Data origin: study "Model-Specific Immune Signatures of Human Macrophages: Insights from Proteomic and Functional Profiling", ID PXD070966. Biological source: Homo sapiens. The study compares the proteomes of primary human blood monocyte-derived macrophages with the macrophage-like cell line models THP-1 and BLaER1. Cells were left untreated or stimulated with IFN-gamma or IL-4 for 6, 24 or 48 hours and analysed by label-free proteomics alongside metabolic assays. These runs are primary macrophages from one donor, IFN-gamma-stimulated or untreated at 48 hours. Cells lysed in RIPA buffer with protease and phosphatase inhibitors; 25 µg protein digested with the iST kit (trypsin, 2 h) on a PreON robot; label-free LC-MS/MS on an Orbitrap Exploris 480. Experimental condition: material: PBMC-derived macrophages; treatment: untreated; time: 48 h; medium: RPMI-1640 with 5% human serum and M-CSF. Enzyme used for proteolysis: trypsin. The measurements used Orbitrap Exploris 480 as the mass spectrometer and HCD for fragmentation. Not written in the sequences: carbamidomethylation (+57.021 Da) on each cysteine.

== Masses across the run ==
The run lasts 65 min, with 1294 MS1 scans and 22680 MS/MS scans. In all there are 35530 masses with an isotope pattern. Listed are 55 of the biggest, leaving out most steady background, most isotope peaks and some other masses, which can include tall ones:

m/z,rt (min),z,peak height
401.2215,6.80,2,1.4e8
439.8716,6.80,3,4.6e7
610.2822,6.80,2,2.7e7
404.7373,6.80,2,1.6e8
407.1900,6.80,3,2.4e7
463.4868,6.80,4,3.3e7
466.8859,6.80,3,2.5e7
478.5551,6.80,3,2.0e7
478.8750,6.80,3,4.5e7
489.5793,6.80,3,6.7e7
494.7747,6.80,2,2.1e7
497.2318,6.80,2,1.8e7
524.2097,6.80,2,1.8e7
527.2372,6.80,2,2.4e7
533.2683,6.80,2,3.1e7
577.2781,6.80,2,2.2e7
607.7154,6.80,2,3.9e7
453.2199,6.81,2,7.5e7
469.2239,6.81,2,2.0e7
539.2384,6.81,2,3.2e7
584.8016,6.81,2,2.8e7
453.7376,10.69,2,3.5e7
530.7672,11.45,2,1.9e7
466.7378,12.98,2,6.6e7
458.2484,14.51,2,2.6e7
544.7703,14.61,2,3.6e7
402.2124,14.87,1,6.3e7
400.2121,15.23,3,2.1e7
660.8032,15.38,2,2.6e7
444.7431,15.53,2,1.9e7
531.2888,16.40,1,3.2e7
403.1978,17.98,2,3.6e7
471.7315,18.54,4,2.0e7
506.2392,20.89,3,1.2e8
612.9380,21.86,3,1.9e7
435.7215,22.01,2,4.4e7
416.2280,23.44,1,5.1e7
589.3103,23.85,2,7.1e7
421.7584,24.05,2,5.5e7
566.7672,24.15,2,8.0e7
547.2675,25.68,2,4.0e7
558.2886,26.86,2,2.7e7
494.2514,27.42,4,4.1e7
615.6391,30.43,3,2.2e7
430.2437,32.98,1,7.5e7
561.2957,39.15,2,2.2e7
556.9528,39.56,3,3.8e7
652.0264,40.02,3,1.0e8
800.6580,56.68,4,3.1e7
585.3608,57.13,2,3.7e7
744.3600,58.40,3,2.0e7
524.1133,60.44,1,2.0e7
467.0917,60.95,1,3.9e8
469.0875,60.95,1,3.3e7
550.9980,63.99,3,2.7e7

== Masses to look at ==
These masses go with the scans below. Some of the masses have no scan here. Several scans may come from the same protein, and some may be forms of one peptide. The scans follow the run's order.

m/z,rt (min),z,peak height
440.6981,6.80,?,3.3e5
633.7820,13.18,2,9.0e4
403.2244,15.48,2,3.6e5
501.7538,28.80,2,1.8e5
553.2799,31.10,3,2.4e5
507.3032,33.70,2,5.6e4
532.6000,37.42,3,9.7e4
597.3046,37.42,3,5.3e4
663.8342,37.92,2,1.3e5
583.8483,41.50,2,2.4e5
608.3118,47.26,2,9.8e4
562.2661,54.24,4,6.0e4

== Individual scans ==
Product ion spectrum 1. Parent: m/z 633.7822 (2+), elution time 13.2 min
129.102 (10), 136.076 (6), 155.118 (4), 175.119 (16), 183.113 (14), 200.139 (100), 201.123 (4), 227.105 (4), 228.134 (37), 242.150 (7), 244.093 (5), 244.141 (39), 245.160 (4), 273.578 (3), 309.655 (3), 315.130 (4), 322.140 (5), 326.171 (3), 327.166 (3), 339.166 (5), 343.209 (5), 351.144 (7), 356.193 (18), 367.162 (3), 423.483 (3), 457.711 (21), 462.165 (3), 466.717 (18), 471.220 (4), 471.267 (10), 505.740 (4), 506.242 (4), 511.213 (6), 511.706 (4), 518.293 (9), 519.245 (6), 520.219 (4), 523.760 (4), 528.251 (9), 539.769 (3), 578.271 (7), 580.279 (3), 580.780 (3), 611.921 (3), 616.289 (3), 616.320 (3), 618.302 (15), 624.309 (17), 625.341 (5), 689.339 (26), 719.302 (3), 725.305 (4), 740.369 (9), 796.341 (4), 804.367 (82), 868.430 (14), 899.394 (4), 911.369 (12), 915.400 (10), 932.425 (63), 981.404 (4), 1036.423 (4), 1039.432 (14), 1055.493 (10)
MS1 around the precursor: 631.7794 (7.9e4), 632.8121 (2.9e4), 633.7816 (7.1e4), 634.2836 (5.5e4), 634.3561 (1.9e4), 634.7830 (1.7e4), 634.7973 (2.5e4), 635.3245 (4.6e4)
Fragment assignments: 175.12 (y1+ +R); 725.31 (y5+); 796.34 (y6+ +A); 911.37 (y7+ +D); 1039.43 (y8+ +Q); 520.22 (y8++); 228.13 (b2+ +NL); 356.19 (b3+ +Q); 471.22 (b4+ +D); 511.21 (y8-H2O++); 511.71 (y8-NH3++); 339.17 (b3-NH3+); 200.14 (a2+); 242.15 (internal LQ); 244.09 (internal QD); 315.13 (internal QDA)
Rank 1: NLQDAM[Dioxidation]QVCR
Est. probability: 90%
From: T-complex protein 1 subunit gamma (CCT3, P49368)

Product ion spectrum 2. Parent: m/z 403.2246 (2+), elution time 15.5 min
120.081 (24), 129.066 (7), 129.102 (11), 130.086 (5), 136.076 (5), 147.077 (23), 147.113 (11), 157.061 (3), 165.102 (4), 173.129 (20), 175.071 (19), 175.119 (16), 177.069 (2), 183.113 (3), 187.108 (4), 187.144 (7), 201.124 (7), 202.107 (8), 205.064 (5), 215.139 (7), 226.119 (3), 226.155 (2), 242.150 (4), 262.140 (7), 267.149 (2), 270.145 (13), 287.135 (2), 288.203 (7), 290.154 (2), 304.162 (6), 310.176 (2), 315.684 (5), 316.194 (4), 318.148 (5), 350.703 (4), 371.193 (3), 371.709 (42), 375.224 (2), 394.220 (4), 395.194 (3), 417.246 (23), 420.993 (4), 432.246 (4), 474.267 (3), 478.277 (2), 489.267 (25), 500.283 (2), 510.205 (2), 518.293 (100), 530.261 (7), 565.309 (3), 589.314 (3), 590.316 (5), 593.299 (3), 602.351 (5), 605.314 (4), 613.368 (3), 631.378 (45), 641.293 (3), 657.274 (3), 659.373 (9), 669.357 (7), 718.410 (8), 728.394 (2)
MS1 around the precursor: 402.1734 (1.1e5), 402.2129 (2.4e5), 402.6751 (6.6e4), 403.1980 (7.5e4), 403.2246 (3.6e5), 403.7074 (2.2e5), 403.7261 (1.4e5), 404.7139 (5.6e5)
Fragment assignments: 175.12 (y1+ +R); 304.16 (y2+ +E); 417.25 (y3+ +L); 518.29 (y4+ +T); 631.38 (y5+ +I); 316.19 (y5++); 718.41 (y6+ +S); 175.07 (b2+ +SS); 287.14 (y2-NH3+); 500.28 (y4-H2O+); 613.37 (y5-H2O+); 350.70 (y6-H2O++); 157.06 (b2-H2O+); 270.15 (b3-H2O+); 371.19 (b4-H2O+); 147.08 (a2+); 394.22 (precursor-H2O++); 173.13 (internal SI-CO); 183.11 (internal SI-H2O); 187.14 (internal IT-CO); 201.12 (internal SI); 215.14 (internal IT)
Rank 1: SSITLER
Est. probability: 99%
From: Tyrosine-protein kinase Fgr (FGR, P09769)
Looks chimeric with: M[Oxidation]GIGGLDK (2+, m/z 403.71): 147.11 (y1+); 205.06 (b2+); 262.14 (y2+); 318.15 (b3+); 375.22 (y3+); 432.25 (y4+); 489.27 (y5+); 602.35 (y6+); 659.37 (y7+)

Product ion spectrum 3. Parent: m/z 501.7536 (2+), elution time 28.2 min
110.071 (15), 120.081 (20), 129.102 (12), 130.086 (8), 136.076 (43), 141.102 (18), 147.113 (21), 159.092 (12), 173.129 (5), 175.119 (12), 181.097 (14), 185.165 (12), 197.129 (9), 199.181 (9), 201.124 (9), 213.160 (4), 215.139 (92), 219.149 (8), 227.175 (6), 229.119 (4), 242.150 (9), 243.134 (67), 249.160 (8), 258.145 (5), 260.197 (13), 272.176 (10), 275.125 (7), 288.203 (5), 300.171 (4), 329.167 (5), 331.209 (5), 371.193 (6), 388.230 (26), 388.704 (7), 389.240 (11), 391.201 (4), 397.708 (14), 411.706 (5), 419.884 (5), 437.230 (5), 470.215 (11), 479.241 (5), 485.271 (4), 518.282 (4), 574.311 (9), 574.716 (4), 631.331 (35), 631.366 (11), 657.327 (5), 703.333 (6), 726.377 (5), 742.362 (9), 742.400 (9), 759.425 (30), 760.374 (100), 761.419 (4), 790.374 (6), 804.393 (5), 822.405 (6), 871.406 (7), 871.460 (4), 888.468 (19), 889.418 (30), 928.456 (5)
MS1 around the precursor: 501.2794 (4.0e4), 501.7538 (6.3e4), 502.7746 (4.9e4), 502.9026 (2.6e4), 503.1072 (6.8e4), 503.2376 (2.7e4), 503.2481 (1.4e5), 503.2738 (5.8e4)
Fragment assignments: 175.12 (y1+ +R); 331.21 (y3+ +GV); 388.23 (y4+ +G); 574.31 (y5+ +W); 631.33 (y6+ +G); 760.37 (y7+ +E); 889.42 (y8+ +E); 243.13 (b2+ +LE); 742.36 (y7-H2O+); 871.41 (y8-H2O+); 215.14 (a2+); 159.09 (immonium W)
Rank 1: LEEGWGGVR
Est. probability: 99%
From: Ras-related protein Rab-42 (RAB42, Q8N4Z0)
Looks chimeric with: LEQLELEK (2+, m/z 501.28): 147.11 (y1+); 371.19 (b3+); 389.24 (y3+); 518.28 (y4+); 631.37 (y5+); 759.43 (y6+); 888.47 (y7+)

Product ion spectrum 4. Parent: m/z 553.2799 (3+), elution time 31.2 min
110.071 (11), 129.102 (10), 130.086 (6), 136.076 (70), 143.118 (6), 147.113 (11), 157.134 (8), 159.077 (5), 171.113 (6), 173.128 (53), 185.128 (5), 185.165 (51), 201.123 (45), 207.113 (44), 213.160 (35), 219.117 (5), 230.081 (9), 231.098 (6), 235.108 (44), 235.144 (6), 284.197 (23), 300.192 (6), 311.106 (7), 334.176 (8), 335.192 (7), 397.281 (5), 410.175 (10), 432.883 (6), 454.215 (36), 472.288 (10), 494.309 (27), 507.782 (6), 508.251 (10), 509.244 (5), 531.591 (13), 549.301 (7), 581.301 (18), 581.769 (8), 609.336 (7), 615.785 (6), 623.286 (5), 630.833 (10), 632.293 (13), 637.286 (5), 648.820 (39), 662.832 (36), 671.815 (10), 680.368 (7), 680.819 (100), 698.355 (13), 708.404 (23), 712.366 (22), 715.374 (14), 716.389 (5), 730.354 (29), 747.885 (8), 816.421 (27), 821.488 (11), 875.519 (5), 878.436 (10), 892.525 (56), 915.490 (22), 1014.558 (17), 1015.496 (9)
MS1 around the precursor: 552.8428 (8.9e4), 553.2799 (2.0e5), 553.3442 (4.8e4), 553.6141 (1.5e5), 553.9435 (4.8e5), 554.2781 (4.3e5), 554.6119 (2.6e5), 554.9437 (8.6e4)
Fragment assignments: 147.11 (y1+ +K); 335.19 (y3+ +ST); 715.37 (y7+); 816.42 (y8+ +T); 915.49 (y9+ +V); 1014.56 (y10+ +V); 507.78 (y10++); 581.30 (y11++ +M[Oxidation]); 662.83 (y12++ +Y); 712.37 (y13++ +V); 747.89 (y14++ +A); 235.11 (b2+ +YA); 334.18 (b3+ +V); 129.10 (y1-H2O+); 130.09 (y1-NH3+); 549.30 (y11-CH4SO++); 630.83 (y12-CH4SO++); 680.37 (y13-CH4SO++); 207.11 (a2+); 300.19 (internal VVT); 410.18 (internal VYM[Oxidation]); 509.24 (internal VYM[Oxidation]V); 110.07 (immonium H); 136.08 (immonium Y)
Rank 1: YAVYM[Oxidation]VVTSHGVSTK
Est. probability: 99%
From: Integrin alpha-M (ITGAM, P11215)
Looks chimeric with: LVAIVDPHIK (2+, m/z 552.84): 213.16 (b2+); 284.20 (b3+); 397.28 (b4+); 494.31 (y4+); 609.34 (y5+); 708.40 (y6+); 821.49 (y7+); 892.53 (y8+)

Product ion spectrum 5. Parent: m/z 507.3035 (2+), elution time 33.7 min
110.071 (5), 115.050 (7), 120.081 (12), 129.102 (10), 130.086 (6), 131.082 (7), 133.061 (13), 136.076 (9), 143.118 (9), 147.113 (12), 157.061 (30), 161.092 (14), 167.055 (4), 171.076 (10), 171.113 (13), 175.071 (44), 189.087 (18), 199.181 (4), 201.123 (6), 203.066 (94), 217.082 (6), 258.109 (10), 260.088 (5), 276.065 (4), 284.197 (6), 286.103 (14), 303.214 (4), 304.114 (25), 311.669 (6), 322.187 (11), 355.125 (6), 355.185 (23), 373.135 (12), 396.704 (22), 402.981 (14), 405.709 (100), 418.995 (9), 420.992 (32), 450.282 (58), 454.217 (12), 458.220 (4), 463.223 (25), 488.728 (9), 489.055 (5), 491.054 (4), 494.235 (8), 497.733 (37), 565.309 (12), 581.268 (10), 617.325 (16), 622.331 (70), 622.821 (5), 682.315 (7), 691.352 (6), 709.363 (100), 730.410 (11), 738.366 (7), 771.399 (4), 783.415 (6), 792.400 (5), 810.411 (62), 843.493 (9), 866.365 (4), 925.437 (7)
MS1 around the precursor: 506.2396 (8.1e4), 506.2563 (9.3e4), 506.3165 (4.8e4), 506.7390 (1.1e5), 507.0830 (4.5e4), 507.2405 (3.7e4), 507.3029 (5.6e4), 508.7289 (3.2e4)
Fragment assignments: 147.11 (y1+ +K); 617.33 (y7+); 730.41 (y8+ +L); 843.49 (y9+ +L); 171.11 (b2+ +VA); 284.20 (b3+ +L); 129.10 (y1-H2O+); 130.09 (y1-NH3+); 143.12 (a2+)
Rank 1: VALLGDAAVGK
Est. probability: 90%
From: Ras-related protein Rab-42 (RAB42, Q8N4Z0)
Looks chimeric with: SDTSGDFRK (2+, m/z 506.74): 203.07 (b2+); 303.21 (y2+); 304.11 (b3+); 450.28 (y3+); 565.31 (y4+); 622.33 (y5+); 709.36 (y6+); 810.41 (y7+); 866.37 (b8+); 925.44 (y8+)

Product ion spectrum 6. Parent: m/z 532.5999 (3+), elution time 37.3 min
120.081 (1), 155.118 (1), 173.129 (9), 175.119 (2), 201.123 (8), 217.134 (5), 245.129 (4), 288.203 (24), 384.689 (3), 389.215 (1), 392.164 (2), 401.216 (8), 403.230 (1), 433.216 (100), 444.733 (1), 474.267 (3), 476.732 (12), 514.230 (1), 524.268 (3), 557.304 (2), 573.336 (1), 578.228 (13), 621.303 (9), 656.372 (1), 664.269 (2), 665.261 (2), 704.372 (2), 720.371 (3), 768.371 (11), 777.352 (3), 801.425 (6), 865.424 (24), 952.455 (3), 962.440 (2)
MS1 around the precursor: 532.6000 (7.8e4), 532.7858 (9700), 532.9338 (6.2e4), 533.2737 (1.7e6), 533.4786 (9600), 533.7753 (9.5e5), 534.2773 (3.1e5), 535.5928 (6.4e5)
Fragment assignments: 389.22 (y4+); 573.34 (y6+ +AI); 720.37 (y7+ +M[Oxidation]); 664.27 (b6+); 777.35 (b7+ +I); 656.37 (y7-CH4SO+)
Rank 1: EHGPENIVM[Oxidation]AIAGNK
Est. probability: 90%
From: Ras-related protein Rab-31 (RAB31, Q13636)
Looks chimeric with: LSPFM[Oxidation]ADIR (2+, m/z 533.27): 175.12 (y1+); 201.12 (b2+); 288.20 (y2+); 403.23 (y3+); 474.27 (y4+); 621.30 (y5+); 768.37 (y6+); 865.42 (y7+); 952.46 (y8+)

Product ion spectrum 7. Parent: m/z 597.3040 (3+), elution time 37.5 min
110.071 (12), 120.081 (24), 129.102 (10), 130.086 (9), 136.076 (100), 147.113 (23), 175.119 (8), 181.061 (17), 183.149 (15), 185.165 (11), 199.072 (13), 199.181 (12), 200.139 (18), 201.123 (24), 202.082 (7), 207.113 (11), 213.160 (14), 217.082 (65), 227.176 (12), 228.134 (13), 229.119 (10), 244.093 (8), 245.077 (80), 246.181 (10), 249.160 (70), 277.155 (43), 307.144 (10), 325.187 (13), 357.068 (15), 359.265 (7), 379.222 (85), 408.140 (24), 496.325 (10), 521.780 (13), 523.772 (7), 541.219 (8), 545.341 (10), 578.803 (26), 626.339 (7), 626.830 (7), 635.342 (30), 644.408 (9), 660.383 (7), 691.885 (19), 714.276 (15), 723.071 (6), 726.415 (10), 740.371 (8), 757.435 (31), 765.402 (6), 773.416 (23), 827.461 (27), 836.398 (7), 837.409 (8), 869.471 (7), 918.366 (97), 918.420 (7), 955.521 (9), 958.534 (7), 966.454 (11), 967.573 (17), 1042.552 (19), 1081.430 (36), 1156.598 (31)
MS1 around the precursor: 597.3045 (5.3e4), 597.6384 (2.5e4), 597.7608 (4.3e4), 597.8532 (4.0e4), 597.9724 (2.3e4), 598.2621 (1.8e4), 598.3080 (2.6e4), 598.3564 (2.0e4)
Fragment assignments: 147.11 (y1+ +K); 246.18 (y2+ +V); 359.27 (y3+ +I); 496.33 (y4+ +H); 726.42 (y6+ +TE); 827.46 (y7+ +T); 955.52 (y8+ +Q); 1042.55 (y9+ +S); 521.78 (y9++); 1156.60 (y10+ +N); 578.80 (y10++); 635.34 (y11++ +I); 691.89 (y12++ +L); 773.42 (y13++ +Y); 245.08 (b2+ +DE); 408.14 (b3+ +Y); 129.10 (y1-H2O+); 130.09 (y1-NH3+); 626.34 (y11-H2O++); 626.83 (y11-NH3++); 217.08 (a2+); 185.17 (internal IV-CO); 199.18 (internal LI-CO); 200.14 (internal IN-CO); 202.08 (internal NS); 213.16 (internal IV); 227.18 (internal LI); 228.13 (internal IN); 249.16 (internal YL-CO); 277.16 (internal YL); 110.07 (immonium H); 136.08 (immonium Y)
Rank 1: DEYLINSQTTEHIVK
Est. probability: 99%
From: Isoleucine--tRNA ligase, mitochondrial (IARS2, Q9NSE4)

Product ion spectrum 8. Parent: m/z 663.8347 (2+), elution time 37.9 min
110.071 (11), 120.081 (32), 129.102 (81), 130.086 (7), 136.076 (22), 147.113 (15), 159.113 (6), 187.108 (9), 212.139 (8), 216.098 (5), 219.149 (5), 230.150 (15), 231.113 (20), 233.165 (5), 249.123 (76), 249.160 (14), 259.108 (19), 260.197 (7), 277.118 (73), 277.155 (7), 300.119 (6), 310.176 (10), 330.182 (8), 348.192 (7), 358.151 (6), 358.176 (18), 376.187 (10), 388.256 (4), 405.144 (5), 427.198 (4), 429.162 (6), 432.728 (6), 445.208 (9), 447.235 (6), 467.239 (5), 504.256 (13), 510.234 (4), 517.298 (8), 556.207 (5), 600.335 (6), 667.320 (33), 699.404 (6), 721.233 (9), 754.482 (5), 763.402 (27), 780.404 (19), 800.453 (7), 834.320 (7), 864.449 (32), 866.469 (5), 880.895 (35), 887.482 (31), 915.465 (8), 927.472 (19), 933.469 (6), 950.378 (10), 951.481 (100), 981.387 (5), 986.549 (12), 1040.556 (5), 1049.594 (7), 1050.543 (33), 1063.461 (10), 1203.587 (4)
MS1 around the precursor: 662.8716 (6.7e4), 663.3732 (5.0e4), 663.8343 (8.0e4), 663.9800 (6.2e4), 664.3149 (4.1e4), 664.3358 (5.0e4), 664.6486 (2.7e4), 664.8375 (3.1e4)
Fragment assignments: 147.11 (y1+ +K); 260.20 (y2+ +L); 388.26 (y3+ +Q); 517.30 (y4+ +E); 763.40 (y6+ +VM[Oxidation]); 864.45 (y7+ +T); 432.73 (y7++); 951.48 (y8+ +S); 1050.54 (y9+ +V); 277.12 (b2+ +EF); 376.19 (b3+ +V); 129.10 (y1-H2O+); 130.09 (y1-NH3+); 600.34 (y5-CH4SO+); 699.40 (y6-CH4SO+); 800.45 (y7-CH4SO+); 887.48 (y8-CH4SO+); 933.47 (y8-H2O+); 467.24 (y8-H2O++); 986.55 (y9-CH4SO+); 259.11 (b2-H2O+); 358.18 (b3-H2O+); 445.21 (b4-H2O+); 249.12 (a2+); 348.19 (a3+); 159.11 (internal VS-CO); 187.11 (internal VS); 405.14 (internal M[Oxidation]EQ); 120.08 (immonium F)
Rank 1: EFVSTVM[Oxidation]EQLK
Est. probability: 99%
From: Integrin alpha-M (ITGAM, P11215)

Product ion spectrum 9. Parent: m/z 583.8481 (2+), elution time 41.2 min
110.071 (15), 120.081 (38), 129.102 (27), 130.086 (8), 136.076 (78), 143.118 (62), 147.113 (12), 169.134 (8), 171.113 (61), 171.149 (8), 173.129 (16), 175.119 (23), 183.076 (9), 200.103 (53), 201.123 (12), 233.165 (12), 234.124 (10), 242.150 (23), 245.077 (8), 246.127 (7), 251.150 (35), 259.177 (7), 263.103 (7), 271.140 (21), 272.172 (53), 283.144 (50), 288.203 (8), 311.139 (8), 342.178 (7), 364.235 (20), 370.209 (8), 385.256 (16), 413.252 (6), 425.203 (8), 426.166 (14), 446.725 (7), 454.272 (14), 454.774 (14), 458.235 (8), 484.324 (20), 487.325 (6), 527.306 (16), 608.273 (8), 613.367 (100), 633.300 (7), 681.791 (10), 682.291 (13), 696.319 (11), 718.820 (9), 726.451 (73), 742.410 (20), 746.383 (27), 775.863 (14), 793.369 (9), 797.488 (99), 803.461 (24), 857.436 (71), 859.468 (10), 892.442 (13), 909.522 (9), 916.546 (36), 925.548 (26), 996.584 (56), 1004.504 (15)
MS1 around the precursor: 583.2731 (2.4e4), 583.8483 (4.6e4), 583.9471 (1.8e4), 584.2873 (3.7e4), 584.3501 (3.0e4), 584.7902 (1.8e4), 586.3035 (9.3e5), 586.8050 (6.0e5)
Fragment assignments: 175.12 (y1+ +R); 272.17 (y2+ +P); 385.26 (y3+ +I); 484.32 (y4+ +V); 613.37 (y5+ +E); 726.45 (y6+ +L); 797.49 (y7+ +A); 925.55 (y8+ +Q); 996.58 (y9+ +A); 171.11 (b2+ +AV); 242.15 (b3+ +A); 370.21 (b4+ +Q); 454.27 (y8-H2O++); 143.12 (a2+); 200.10 (internal AQ); 271.14 (internal AQA); 454.77 (y8-H2O++ isotope)
Rank 1: AVAQALEVIPR
Est. probability: 99%
From: T-complex protein 1 subunit gamma (CCT3, P49368)

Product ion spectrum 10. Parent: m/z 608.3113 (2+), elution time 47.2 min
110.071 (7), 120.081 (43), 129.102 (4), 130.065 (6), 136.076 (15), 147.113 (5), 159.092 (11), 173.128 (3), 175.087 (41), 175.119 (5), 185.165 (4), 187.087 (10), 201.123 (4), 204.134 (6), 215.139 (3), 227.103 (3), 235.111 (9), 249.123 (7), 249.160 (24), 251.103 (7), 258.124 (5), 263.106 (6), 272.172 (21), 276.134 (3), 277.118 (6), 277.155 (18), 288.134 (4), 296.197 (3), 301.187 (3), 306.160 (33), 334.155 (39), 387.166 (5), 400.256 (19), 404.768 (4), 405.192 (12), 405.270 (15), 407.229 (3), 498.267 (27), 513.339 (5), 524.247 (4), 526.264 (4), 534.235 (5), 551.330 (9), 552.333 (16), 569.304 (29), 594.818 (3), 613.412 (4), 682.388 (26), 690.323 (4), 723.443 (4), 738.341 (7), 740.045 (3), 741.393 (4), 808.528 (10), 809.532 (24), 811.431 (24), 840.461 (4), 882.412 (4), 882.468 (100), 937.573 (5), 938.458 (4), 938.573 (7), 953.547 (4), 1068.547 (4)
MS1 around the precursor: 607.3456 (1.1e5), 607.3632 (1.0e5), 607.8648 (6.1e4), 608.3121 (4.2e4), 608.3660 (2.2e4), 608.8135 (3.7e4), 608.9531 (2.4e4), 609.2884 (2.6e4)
Fragment assignments: 175.12 (y1+ +R); 272.17 (y2+ +P); 498.27 (y4+ +PE); 569.30 (y5+ +A); 682.39 (y6+ +L); 811.43 (y7+ +E); 882.47 (y8+ +A); 1068.55 (y9+ +W); 334.16 (b2+ +FW); 405.19 (b3+ +A); 534.24 (b4+ +E); 526.26 (y9-NH3++); 306.16 (a2+); 227.10 (internal PE); 258.12 (internal WA); 387.17 (internal WAE); 120.08 (immonium F); 159.09 (immonium W)
Rank 1: FWAELAPEPR
Est. probability: 99%
From: UDP-N-acetylhexosamine pyrophosphorylase-like protein 1 (UAP1L1, Q3KQV9)
Looks chimeric with: LYEPVVIPVGK (2+, m/z 607.36): 147.11 (y1+); 204.13 (y2+); 277.16 (b2+); 400.26 (y4+); 513.34 (y5+); 808.53 (y8+); 937.57 (y9+)

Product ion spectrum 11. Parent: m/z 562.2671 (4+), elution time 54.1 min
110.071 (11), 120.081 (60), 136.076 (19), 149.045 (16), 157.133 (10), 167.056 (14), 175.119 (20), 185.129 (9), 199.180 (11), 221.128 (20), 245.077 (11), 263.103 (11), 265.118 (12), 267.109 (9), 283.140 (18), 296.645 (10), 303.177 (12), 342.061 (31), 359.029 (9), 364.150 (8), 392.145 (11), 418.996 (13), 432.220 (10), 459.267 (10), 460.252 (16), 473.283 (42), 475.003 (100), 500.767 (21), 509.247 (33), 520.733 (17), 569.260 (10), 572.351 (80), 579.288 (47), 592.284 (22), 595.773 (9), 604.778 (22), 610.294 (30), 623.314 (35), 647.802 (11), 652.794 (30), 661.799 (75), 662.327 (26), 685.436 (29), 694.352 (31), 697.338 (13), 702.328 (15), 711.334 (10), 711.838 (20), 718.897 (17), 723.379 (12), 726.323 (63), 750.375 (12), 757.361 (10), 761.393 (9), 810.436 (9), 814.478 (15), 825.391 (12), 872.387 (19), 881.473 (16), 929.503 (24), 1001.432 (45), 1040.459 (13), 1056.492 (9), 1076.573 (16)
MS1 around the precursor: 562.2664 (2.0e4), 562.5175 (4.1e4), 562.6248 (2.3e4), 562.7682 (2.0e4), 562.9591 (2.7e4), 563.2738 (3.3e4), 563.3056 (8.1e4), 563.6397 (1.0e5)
Fragment assignments: 175.12 (y1+ +R); 303.18 (y2+ +Q); 432.22 (y3+ +E); 579.29 (y4+ +F); 726.32 (y5+ +M[Oxidation]); 825.39 (y6+ +V); 267.11 (b2+ +EH); 1040.46 (b8+); 520.73 (b8++); 569.26 (b9++ +P); 604.78 (b10++ +A); 661.80 (b11++ +N); 711.33 (b12++ +V); 662.33 (y5-CH4SO+); 761.39 (y6-CH4SO+); 595.77 (b10-H2O++); 652.79 (b11-H2O++); 702.33 (b12-H2O++); 283.14 (internal PAN); 110.07 (immonium H); 120.08 (immonium F)
Rank 1: EHNFFHLDPANVVM[Oxidation]FEQR
Est. probability: 99%
From: UDP-N-acetylhexosamine pyrophosphorylase-like protein 1 (UAP1L1, Q3KQV9)

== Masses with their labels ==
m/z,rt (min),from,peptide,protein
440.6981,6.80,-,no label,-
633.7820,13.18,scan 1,NLQDAM[Dioxidation]QVCR,CCT3
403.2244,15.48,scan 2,SSITLER,FGR
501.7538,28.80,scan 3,LEEGWGGVR,RAB42
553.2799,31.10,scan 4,YAVYM[Oxidation]VVTSHGVSTK,ITGAM
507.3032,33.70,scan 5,VALLGDAAVGK,RAB42
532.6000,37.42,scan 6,EHGPENIVM[Oxidation]AIAGNK,RAB31
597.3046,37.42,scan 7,DEYLINSQTTEHIVK,IARS2
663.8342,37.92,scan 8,EFVSTVM[Oxidation]EQLK,ITGAM
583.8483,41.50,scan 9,AVAQALEVIPR,CCT3
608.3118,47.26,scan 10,FWAELAPEPR,UAP1L1
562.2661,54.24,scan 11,EHNFFHLDPANVVM[Oxidation]FEQR,UAP1L1

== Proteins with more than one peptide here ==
- Scans 1 and 9: 2 peptides of T-complex protein 1 subunit gamma (CCT3, P49368). These scans cover residues 390-399 and 439-449 of its 545 residues.
- Scans 3 and 5: 2 peptides of Ras-related protein Rab-42 (RAB42, Q8N4Z0). These scans cover residues 12-22 and 188-196 of its 218 residues.
- Scans 4 and 8: 2 peptides of Integrin alpha-M (ITGAM, P11215). These scans cover residues 171-181 and 923-937 of its 1152 residues.
- Scans 10 and 11: 2 peptides of UDP-N-acetylhexosamine pyrophosphorylase-like protein 1 (UAP1L1, Q3KQV9). These scans cover residues 22-31 and 183-200 of its 507 residues.